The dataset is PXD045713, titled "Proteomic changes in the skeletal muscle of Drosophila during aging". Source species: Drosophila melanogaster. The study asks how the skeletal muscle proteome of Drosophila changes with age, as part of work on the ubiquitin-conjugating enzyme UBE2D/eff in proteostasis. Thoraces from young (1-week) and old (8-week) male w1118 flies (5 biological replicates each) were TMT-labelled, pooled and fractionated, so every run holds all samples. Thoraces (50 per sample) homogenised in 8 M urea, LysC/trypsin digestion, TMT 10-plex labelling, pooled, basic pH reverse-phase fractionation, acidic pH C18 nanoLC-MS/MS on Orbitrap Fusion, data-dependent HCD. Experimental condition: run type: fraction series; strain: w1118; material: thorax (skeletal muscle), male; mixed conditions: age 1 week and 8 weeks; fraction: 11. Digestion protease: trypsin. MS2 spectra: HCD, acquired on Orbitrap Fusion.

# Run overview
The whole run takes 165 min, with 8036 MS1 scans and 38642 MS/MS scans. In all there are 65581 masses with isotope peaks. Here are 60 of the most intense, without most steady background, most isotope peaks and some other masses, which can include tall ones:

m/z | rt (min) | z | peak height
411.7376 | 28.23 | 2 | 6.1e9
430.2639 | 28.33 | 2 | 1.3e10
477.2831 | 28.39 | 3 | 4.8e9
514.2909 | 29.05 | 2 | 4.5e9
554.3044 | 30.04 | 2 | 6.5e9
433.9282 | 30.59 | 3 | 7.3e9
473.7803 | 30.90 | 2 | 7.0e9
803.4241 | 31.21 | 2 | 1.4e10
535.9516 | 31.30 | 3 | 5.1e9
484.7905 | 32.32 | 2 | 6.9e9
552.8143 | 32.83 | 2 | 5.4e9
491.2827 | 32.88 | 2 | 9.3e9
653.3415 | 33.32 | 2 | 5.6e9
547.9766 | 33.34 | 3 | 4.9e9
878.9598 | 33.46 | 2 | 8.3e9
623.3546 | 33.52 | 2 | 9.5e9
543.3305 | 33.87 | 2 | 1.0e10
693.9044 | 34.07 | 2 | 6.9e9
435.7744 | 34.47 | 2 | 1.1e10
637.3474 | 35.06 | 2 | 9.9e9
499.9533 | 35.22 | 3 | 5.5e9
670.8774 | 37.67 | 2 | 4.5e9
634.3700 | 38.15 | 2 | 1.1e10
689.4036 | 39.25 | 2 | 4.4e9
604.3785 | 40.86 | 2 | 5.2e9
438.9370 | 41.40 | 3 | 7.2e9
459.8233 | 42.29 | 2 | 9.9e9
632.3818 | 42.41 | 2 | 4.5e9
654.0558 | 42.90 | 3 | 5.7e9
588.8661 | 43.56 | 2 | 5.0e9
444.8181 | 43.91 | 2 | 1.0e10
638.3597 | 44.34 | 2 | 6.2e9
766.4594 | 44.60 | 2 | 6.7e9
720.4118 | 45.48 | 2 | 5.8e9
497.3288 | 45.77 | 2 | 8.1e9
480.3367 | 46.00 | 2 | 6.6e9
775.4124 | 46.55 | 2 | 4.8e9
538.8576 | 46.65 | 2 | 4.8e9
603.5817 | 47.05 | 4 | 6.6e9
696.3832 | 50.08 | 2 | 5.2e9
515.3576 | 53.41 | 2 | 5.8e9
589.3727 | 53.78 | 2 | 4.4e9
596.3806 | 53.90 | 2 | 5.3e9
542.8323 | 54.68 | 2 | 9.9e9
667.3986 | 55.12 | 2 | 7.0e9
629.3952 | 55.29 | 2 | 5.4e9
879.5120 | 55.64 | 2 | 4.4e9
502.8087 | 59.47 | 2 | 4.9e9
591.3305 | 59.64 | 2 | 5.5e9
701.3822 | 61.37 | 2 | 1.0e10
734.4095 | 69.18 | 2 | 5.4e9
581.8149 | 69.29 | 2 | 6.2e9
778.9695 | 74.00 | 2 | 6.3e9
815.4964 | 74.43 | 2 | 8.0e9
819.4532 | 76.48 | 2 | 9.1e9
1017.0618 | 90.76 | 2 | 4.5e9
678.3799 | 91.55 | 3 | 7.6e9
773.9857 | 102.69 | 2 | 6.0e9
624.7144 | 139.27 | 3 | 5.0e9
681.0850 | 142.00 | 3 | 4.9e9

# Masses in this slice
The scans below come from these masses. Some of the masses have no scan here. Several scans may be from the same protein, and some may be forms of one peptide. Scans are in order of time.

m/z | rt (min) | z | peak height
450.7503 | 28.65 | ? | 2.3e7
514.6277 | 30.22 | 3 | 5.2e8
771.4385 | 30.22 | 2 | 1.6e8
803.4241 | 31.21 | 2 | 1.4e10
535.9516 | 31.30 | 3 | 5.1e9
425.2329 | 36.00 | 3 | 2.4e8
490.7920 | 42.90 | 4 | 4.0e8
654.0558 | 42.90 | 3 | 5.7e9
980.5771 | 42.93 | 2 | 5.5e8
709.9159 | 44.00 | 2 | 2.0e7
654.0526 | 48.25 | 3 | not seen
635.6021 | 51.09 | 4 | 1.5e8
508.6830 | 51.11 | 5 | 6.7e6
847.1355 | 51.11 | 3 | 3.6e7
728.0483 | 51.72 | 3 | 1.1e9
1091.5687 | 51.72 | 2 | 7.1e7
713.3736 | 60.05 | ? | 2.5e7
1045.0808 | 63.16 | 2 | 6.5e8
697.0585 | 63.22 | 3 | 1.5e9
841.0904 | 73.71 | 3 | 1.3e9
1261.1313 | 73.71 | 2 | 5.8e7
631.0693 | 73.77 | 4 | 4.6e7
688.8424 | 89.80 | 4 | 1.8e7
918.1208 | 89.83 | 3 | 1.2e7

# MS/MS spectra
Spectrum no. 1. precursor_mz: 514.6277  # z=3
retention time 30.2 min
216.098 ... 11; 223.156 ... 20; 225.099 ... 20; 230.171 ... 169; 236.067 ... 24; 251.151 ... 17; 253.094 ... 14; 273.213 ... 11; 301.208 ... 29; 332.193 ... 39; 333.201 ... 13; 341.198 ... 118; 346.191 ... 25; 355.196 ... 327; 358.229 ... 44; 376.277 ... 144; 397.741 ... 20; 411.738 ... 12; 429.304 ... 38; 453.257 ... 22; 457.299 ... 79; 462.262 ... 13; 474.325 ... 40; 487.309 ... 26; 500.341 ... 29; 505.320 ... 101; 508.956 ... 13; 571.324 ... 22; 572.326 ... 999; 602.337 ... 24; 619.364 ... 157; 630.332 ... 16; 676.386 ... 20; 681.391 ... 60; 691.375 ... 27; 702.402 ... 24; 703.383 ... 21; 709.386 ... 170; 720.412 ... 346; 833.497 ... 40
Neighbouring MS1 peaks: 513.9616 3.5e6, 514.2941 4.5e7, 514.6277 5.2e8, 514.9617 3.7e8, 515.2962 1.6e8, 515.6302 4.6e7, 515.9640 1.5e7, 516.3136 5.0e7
Potential peptides:
- [+229.1629]-AGVDHITNEK[+229.1629] (99%)
Source protein: a variant or close relative of Myosin heavy chain, muscle (Mhc, P05661)
Fragment ions: 376.277 = y1 | 505.320 = y2 | 619.364 = y3 | 720.412 = y4 | 833.497 = y5 | 301.208 = b1 | 358.229 = b2 | 457.299 = b3 | 572.326 = b4 | 709.386 = b5 | 355.196 = b5^2+ | 411.738 = b6^2+ | 462.262 = b7^2+ | 487.309 = y2-H2O | 602.337 = y3-NH3 | 702.402 = y4-H2O | 703.383 = y4-NH3 | 691.375 = b5-H2O | 346.191 = b5-H2O^2+ | 453.257 = b7-H2O^2+ | 273.213 = a1 | 429.304 = a3 | 681.391 = a5 | 508.956 = parent-NH3^3+ | 216.098 = int(TN) | 223.156 = int(HI-CO) | 225.099 = int(DH-CO) | 251.151 = int(HI) | 253.094 = int(DH) | 230.171 = tag ion

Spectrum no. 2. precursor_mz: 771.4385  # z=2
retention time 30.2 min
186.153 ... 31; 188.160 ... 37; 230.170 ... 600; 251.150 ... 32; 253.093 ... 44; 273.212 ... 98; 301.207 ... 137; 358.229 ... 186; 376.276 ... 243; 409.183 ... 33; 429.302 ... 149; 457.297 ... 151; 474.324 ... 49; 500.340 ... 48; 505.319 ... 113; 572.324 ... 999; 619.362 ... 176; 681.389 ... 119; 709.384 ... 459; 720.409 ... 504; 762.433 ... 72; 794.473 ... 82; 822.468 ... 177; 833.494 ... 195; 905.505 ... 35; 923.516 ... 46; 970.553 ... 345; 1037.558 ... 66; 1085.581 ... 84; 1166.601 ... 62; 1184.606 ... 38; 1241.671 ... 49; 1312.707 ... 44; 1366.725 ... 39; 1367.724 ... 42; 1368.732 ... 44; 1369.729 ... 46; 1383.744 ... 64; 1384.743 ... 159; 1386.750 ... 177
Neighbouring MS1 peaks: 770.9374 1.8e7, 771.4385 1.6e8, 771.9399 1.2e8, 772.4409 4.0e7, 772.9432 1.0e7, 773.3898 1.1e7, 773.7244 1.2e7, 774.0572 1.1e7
Same neutral mass as scan 1, in a different charge state and at about the same time. The peaks in common include scan 1's b3, b4, b5, y1, y2, y3, y4 and y5.
Potential peptides:
- [+229.1629]-AGVDHITNEK[+229.1629] (99%)
Source protein: a variant or close relative of Myosin heavy chain, muscle (Mhc, P05661)
Fragment ions: 376.276 = y1 | 505.319 = y2 | 619.362 = y3 | 720.409 = y4 | 833.494 = y5 | 970.553 = y6 | 1085.581 = y7 | 1241.671 = y9 | 301.207 = b1 | 358.229 = b2 | 457.297 = b3 | 572.324 = b4 | 709.384 = b5 | 822.468 = b6 | 923.516 = b7 | 1037.558 = b8 | 1166.601 = b9 | 905.505 = b7-H2O | 273.212 = a1 | 429.302 = a3 | 681.389 = a5 | 794.473 = a6 | 762.433 = parent-H2O^2+ | 251.150 = int(HI) | 253.093 = int(DH) | 409.183 = int(GVDH) | 230.170 = tag ion

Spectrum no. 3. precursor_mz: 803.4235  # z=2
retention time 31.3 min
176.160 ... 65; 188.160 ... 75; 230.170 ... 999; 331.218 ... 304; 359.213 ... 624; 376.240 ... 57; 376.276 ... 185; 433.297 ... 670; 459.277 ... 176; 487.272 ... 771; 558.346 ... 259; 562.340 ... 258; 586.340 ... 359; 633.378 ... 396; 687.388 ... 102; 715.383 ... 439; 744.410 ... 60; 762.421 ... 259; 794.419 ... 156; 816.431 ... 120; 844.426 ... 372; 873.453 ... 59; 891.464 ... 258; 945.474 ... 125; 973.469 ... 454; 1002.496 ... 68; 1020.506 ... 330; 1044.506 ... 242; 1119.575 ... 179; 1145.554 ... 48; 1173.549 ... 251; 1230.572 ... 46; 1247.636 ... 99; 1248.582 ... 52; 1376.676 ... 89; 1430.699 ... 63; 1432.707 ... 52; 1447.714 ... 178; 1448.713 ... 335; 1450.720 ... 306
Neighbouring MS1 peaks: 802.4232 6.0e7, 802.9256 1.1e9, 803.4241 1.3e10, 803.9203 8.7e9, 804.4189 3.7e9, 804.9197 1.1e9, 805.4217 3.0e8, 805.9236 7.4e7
Potential peptides:
- [+229.1629]-EQVEEEAEGK[+229.1629] (99%)
Source protein: Myosin heavy chain, muscle (Mhc, P05661)
Fragment ions: 376.276 = y1 | 433.297 = y2 | 562.340 = y3 | 633.378 = y4 | 762.421 = y5 | 891.464 = y6 | 1020.506 = y7 | 1119.575 = y8 | 1247.636 = y9 | 359.213 = b1 | 487.272 = b2 | 586.340 = b3 | 715.383 = b4 | 844.426 = b5 | 973.469 = b6 | 1044.506 = b7 | 1173.549 = b8 | 1230.572 = b9 | 744.410 = y5-H2O | 873.453 = y6-H2O | 1002.496 = y7-H2O | 331.218 = a1 | 459.277 = a2 | 558.346 = a3 | 687.388 = a4 | 816.431 = a5 | 945.474 = a6 | 1145.554 = a8 | 794.419 = parent-H2O^2+ | 230.170 = tag ion

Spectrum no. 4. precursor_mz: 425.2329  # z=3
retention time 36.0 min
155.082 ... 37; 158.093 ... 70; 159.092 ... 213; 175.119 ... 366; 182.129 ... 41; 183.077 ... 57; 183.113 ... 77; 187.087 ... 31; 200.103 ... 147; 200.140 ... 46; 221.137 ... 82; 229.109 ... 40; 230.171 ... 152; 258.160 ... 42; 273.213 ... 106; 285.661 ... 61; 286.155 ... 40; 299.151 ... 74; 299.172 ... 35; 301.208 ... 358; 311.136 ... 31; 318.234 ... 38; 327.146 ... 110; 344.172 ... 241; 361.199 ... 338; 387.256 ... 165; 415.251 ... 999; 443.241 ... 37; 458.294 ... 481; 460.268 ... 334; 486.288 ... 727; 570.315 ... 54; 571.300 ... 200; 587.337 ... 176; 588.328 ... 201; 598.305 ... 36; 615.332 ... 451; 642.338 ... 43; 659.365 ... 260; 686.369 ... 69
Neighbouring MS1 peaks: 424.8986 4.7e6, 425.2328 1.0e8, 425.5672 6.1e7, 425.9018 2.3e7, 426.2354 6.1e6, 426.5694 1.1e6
Potential peptides:
- [+229.1629]-ANAEAQVWR (99%)
Source protein: Myosin heavy chain, muscle (Mhc, P05661)
Fragment ions: 175.119 = y1 | 361.199 = y2 | 460.268 = y3 | 588.328 = y4 | 659.365 = y5 | 301.208 = b1 | 415.251 = b2 | 486.288 = b3 | 615.332 = b4 | 686.369 = b5 | 158.093 = y1-NH3 | 344.172 = y2-NH3 | 443.241 = y3-NH3 | 570.315 = y4-H2O | 571.300 = y4-NH3 | 286.155 = y4-NH3^2+ | 642.338 = y5-NH3 | 598.305 = b4-NH3 | 273.213 = a1 | 387.256 = a2 | 458.294 = a3 | 587.337 = a4 | 200.103 = int(AQ) | 299.172 = int(AQV) | 159.092 = immonium W | 230.171 = tag ion

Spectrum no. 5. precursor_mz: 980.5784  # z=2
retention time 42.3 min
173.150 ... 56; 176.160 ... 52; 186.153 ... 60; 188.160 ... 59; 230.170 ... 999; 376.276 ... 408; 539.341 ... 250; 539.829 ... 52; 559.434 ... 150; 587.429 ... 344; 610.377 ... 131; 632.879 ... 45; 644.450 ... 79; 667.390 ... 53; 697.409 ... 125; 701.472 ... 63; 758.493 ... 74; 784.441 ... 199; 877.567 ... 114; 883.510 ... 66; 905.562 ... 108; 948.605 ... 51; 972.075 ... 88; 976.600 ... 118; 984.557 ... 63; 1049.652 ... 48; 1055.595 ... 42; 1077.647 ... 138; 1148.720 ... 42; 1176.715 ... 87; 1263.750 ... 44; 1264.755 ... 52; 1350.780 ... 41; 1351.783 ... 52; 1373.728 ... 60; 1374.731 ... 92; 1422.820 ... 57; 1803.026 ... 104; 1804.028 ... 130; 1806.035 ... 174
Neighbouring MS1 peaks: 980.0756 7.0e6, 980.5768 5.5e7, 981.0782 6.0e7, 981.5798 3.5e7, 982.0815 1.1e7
Potential peptides:
- [+229.1629]-K[+229.1629]GGGFATVSSAYK[+229.1629] (99%)
Source protein: Myosin heavy chain, muscle (Mhc, P05661)
Fragment ions: 376.276 = y1 | 539.341 = y2 | 610.377 = y3 | 697.409 = y4 | 784.441 = y5 | 883.510 = y6 | 984.557 = y7 | 1055.595 = y8 | 1373.728 = y12 | 587.429 = b1 | 644.450 = b2 | 701.472 = b3 | 758.493 = b4 | 905.562 = b5 | 976.600 = b6 | 1077.647 = b7 | 1176.715 = b8 | 1263.750 = b9 | 1350.780 = b10 | 559.434 = a1 | 877.567 = a5 | 948.605 = a6 | 1049.652 = a7 | 1148.720 = a8 | 230.170 = tag ion | 1264.755 = b9 13C | 1351.783 = b10 13C | 1374.731 = y12 13C

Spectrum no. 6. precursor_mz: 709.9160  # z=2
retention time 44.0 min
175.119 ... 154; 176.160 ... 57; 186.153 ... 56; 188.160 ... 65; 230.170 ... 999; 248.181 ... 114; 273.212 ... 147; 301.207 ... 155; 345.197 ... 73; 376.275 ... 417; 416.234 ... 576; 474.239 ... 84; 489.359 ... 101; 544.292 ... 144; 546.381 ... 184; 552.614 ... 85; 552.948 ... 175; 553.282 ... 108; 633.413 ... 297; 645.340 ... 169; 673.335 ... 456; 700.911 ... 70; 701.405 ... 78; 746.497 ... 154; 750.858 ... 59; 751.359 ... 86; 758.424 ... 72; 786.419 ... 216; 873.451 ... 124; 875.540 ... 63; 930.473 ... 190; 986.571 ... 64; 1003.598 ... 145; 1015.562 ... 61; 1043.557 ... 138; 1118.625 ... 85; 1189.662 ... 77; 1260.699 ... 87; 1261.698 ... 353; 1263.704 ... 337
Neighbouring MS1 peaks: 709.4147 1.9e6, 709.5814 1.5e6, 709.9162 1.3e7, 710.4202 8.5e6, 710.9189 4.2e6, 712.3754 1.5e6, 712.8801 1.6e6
Potential peptides:
- [+229.1629]-ADQEISGLK[+229.1629] (99%)
Source protein: Myosin heavy chain, muscle (Mhc, P05661)
Fragment ions: 376.275 = y1 | 489.359 = y2 | 546.381 = y3 | 633.413 = y4 | 746.497 = y5 | 875.540 = y6 | 1003.598 = y7 | 1118.625 = y8 | 301.207 = b1 | 416.234 = b2 | 544.292 = b3 | 673.335 = b4 | 786.419 = b5 | 873.451 = b6 | 930.473 = b7 | 1043.557 = b8 | 986.571 = y7-NH3 | 273.212 = a1 | 645.340 = a4 | 758.424 = a5 | 1015.562 = a8 | 700.911 = parent-H2O^2+ | 701.405 = parent-NH3^2+ | 230.170 = tag ion

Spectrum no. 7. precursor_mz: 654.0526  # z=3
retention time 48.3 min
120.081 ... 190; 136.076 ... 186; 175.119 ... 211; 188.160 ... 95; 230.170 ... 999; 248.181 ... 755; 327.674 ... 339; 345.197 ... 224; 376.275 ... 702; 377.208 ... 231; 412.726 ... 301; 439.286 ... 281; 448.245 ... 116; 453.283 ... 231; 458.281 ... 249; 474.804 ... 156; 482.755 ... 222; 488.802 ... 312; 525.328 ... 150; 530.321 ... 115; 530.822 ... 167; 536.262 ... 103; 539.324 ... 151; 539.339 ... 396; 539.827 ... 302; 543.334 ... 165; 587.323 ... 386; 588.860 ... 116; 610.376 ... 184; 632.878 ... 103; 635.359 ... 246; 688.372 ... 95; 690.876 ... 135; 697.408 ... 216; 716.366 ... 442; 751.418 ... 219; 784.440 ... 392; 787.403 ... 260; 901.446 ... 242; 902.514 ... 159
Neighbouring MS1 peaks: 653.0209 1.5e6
The same neutral mass as scan 5, in a different charge state, but 6 min later. The peaks in common include scan 5's y1, y2, y3, y4 and y5.
Potential peptides:
- [+229.1629]-K[+229.1629]GGGFATVSSAYK[+229.1629] (99%)
Source protein: Myosin heavy chain, muscle (Mhc, P05661)
Fragment ions: 376.275 = y1 | 539.339 = y2 | 610.376 = y3 | 697.408 = y4 | 784.440 = y5 | 453.283 = b5^2+ | 488.802 = b6^2+ | 539.324 = b7^2+ | 588.860 = b8^2+ | 530.321 = b7-H2O^2+ | 120.081 = immonium F | 136.076 = immonium Y | 230.170 = tag ion

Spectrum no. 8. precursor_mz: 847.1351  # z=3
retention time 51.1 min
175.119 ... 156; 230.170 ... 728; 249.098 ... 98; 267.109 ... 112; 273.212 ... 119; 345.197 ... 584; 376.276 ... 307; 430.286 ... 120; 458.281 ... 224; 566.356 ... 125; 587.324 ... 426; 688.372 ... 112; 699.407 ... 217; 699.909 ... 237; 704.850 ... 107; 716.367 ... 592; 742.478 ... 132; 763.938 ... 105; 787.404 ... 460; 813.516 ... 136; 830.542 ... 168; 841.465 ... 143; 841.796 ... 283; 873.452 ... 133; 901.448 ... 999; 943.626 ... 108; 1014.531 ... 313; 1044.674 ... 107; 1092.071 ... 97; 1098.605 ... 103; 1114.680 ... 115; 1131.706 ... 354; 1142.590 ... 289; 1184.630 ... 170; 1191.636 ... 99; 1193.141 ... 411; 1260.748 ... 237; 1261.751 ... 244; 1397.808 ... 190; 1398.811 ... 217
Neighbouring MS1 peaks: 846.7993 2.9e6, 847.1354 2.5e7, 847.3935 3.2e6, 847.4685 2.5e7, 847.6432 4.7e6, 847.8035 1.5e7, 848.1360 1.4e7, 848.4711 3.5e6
Potential peptides:
- [+229.1629]-DLEEANIQHESTLANLRK[+229.1629] (99%)
Source protein: Myosin heavy chain, muscle (Mhc, P05661)
Fragment ions: 376.276 = y1 | 830.542 = y5 | 943.626 = y6 | 1044.674 = y7 | 1131.706 = y8 | 566.356 = y8^2+ | 1260.748 = y9 | 1397.808 = y10 | 699.407 = y10^2+ | 345.197 = b1 | 458.281 = b2 | 587.324 = b3 | 716.367 = b4 | 787.404 = b5 | 901.448 = b6 | 1014.531 = b7 | 1142.590 = b8 | 704.850 = b10^2+ | 742.478 = y4-NH3 | 813.516 = y5-NH3 | 1114.680 = y8-NH3 | 430.286 = a2 | 688.372 = a4 | 873.452 = a6 | 841.465 = parent-NH3^3+ | 249.098 = int(HE-H2O) | 267.109 = int(HE) | 230.170 = tag ion | 699.909 = y10^2+ 13C | 841.796 = parent-NH3^3+ 13C | 1261.751 = y9 13C | 1398.811 = y10 13C

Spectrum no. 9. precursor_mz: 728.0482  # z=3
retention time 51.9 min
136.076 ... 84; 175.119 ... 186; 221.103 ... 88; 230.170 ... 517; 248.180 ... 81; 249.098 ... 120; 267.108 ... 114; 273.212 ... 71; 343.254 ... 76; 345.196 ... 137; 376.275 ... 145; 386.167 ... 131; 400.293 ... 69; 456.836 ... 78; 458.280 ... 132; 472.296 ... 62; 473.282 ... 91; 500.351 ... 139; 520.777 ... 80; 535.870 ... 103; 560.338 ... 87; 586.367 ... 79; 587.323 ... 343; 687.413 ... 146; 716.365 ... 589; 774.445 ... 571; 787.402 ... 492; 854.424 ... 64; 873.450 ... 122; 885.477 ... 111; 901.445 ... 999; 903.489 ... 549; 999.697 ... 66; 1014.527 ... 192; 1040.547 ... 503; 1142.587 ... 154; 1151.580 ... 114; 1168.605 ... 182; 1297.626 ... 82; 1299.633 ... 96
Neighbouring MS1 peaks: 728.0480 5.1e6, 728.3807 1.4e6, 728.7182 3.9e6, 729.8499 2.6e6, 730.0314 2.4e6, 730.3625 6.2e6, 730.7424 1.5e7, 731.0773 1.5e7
Relative to scan 8, this peptide measures about 357.26 Da lighter. Recurring here: scan 8's b1, b2, b3, b4, b5, b6, b7 and b8. Shifted by that mass: that scan's y5 to 473.282 (y4 here), y6 to 586.367 (y5 here), y7 to 687.413 (y6 here), y8 to 774.445 (y7 here), y9 to 903.489 (y8 here).
Potential peptides:
- [+229.1629]-DLEEANIQHESTLANLR (99%)
Source protein: Myosin heavy chain, muscle (Mhc, P05661)
Fragment ions: 175.119 = y1 | 473.282 = y4 | 586.367 = y5 | 687.413 = y6 | 774.445 = y7 | 903.489 = y8 | 1040.547 = y9 | 520.777 = y9^2+ | 1168.605 = y10 | 345.196 = b1 | 458.280 = b2 | 587.323 = b3 | 716.365 = b4 | 787.402 = b5 | 901.445 = b6 | 1014.527 = b7 | 1142.587 = b8 | 885.477 = y8-H2O | 1151.580 = y10-NH3 | 854.424 = y15-NH3^2+ | 873.450 = a6 | 249.098 = int(HE-H2O) | 267.108 = int(HE) | 230.170 = tag ion

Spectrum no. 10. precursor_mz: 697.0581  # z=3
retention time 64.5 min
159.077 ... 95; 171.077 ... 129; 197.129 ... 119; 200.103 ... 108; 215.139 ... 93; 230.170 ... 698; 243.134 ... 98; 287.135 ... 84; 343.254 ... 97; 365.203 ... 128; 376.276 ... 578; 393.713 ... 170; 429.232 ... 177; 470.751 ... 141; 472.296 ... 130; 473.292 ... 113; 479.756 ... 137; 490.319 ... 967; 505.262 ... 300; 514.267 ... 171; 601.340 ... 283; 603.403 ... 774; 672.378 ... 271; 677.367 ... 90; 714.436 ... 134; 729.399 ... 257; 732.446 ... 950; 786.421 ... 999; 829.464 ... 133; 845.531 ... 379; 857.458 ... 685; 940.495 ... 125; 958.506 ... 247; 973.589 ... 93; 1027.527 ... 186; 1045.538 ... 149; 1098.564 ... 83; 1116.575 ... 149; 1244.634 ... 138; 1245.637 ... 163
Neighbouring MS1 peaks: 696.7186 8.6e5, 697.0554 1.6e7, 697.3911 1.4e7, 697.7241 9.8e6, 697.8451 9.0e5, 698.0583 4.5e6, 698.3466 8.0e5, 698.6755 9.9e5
Potential peptides:
- [+229.1629]-LEEAGGATSAQIELNK[+229.1629] (99%)
Source protein: Myosin heavy chain, muscle (Mhc, P05661)
Fragment ions: 376.276 = y1 | 490.319 = y2 | 603.403 = y3 | 732.446 = y4 | 845.531 = y5 | 973.589 = y6 | 343.254 = b1 | 472.296 = b2 | 601.340 = b3 | 672.378 = b4 | 729.399 = b5 | 786.421 = b6 | 857.458 = b7 | 958.506 = b8 | 1045.538 = b9 | 1116.575 = b10 | 1244.634 = b11 | 473.292 = y2-NH3 | 714.436 = y4-H2O | 940.495 = b8-H2O | 1027.527 = b9-H2O | 1098.564 = b10-H2O | 829.464 = a7 | 159.077 = int(SA) | 200.103 = int(AQ) | 215.139 = int(IE-CO) | 243.134 = int(IE) | 287.135 = int(SAQ) | 230.170 = tag ion | 1245.637 = b11 13C

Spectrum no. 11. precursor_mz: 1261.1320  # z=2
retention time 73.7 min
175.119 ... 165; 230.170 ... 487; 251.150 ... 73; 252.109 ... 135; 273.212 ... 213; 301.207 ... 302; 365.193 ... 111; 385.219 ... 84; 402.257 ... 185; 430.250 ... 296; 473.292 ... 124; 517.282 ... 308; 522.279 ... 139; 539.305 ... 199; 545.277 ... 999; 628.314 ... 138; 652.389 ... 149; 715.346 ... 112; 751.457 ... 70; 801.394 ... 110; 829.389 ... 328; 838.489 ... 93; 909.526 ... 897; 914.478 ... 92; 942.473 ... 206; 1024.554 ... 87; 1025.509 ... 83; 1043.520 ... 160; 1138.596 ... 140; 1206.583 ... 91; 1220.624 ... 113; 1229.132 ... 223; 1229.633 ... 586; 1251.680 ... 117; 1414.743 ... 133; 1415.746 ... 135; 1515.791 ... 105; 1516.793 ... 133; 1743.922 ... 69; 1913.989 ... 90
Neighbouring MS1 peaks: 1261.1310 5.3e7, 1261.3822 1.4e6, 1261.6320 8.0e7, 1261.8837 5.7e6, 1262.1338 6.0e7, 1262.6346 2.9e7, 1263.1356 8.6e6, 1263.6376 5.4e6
Potential peptides:
- [+229.1629]-AEDM[+15.9949]SNLTYLNDASVLHNLR (99%)
Source protein: a variant or close relative of Myosin heavy chain, muscle (Mhc, P05661)
Fragment ions: 175.119 = y1 | 539.305 = y4 | 652.389 = y5 | 751.457 = y6 | 838.489 = y7 | 909.526 = y8 | 1024.554 = y9 | 1138.596 = y10 | 1251.680 = y11 | 1414.743 = y12 | 1515.791 = y13 | 301.207 = b1 | 430.250 = b2 | 545.277 = b3 | 385.219 = y3-NH3 | 522.279 = y4-NH3 | 628.314 = b4-CH4SO | 715.346 = b5-CH4SO | 829.389 = b6-CH4SO | 942.473 = b7-CH4SO | 1043.520 = b8-CH4SO | 1206.583 = b9-CH4SO | 273.212 = a1 | 402.257 = a2 | 517.282 = a3 | 1229.132 = parent-CH4SO^2+ | 251.150 = int(LH) | 252.109 = int(HN) | 365.193 = int(LHN) | 230.170 = tag ion | 1229.633 = parent-CH4SO^2+ 13C | 1415.746 = y12 13C | 1516.793 = y13 13C

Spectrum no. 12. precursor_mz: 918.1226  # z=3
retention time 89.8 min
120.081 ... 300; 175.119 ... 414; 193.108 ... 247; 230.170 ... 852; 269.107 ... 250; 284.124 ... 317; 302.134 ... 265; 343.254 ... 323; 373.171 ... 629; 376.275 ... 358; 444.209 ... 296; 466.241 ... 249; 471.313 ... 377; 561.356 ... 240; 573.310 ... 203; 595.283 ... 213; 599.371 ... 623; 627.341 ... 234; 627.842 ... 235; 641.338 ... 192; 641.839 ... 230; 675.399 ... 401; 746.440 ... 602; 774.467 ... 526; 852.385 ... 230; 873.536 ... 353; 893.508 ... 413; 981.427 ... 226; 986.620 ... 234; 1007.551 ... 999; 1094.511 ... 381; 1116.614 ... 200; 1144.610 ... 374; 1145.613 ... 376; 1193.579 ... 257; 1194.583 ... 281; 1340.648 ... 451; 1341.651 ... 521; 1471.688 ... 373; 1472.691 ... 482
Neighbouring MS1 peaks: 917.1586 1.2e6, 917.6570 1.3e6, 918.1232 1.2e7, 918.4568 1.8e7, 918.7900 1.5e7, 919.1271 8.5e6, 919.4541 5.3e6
Potential peptides:
- [+229.1629]-LQQFFNHHMFVLEQEEYQR (99%)
Source protein: a variant or close relative of Myosin heavy chain, muscle (Mhc, P05661)
Fragment ions: 175.119 = y1 | 466.241 = y3 | 595.283 = y4 | 852.385 = y6 | 981.427 = y7 | 1094.511 = y8 | 1193.579 = y9 | 1340.648 = y10 | 1471.688 = y11 | 343.254 = b1 | 471.313 = b2 | 599.371 = b3 | 746.440 = b4 | 893.508 = b5 | 1007.551 = b6 | 1144.610 = b7 | 641.338 = b8^2+ | 1116.614 = a7 | 269.107 = int(HM) | 120.081 = immonium F | 230.170 = tag ion | 641.839 = b8^2+ 13C | 1145.613 = b7 13C | 1194.583 = y9 13C | 1341.651 = y10 13C | 1472.691 = y11 13C

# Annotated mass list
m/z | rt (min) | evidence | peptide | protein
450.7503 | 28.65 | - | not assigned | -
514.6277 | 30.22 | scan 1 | [+229.1629]-AGVDHITNEK[+229.1629] | a variant or close relative of Mhc
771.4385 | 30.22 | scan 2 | [+229.1629]-AGVDHITNEK[+229.1629] | a variant or close relative of Mhc
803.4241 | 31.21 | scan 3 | [+229.1629]-EQVEEEAEGK[+229.1629] | Mhc
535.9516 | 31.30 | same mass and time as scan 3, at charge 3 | [+229.1629]-EQVEEEAEGK[+229.1629] | Mhc
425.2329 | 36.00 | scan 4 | [+229.1629]-ANAEAQVWR | Mhc
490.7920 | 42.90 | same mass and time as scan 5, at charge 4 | [+229.1629]-K[+229.1629]GGGFATVSSAYK[+229.1629] | Mhc
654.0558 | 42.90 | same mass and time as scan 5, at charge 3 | [+229.1629]-K[+229.1629]GGGFATVSSAYK[+229.1629] | Mhc
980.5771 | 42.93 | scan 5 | [+229.1629]-K[+229.1629]GGGFATVSSAYK[+229.1629] | Mhc
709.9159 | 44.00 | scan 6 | [+229.1629]-ADQEISGLK[+229.1629] | Mhc
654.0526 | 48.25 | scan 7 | [+229.1629]-K[+229.1629]GGGFATVSSAYK[+229.1629] | Mhc
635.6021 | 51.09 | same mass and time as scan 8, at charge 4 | [+229.1629]-DLEEANIQHESTLANLRK[+229.1629] | Mhc
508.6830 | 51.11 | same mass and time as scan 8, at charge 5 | [+229.1629]-DLEEANIQHESTLANLRK[+229.1629] | Mhc
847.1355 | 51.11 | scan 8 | [+229.1629]-DLEEANIQHESTLANLRK[+229.1629] | Mhc
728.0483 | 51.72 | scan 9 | [+229.1629]-DLEEANIQHESTLANLR | Mhc
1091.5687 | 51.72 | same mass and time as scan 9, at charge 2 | [+229.1629]-DLEEANIQHESTLANLR | Mhc
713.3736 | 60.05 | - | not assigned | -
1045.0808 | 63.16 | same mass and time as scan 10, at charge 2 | [+229.1629]-LEEAGGATSAQIELNK[+229.1629] | Mhc
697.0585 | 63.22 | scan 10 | [+229.1629]-LEEAGGATSAQIELNK[+229.1629] | Mhc
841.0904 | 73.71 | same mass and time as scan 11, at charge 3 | [+229.1629]-AEDM[+15.9949]SNLTYLNDASVLHNLR | a variant or close relative of Mhc
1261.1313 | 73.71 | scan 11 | [+229.1629]-AEDM[+15.9949]SNLTYLNDASVLHNLR | a variant or close relative of Mhc
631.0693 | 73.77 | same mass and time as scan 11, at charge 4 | [+229.1629]-AEDM[+15.9949]SNLTYLNDASVLHNLR | a variant or close relative of Mhc
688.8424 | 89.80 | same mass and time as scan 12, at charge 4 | [+229.1629]-LQQFFNHHMFVLEQEEYQR | a variant or close relative of Mhc
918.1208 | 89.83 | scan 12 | [+229.1629]-LQQFFNHHMFVLEQEEYQR | a variant or close relative of Mhc

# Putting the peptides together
- Scans 1, 2, 3, 4, 5, 6, 7, 8, 9, 10, 11 and 12: 10 peptides of Myosin heavy chain, muscle (Mhc, P05661) or of its close relatives.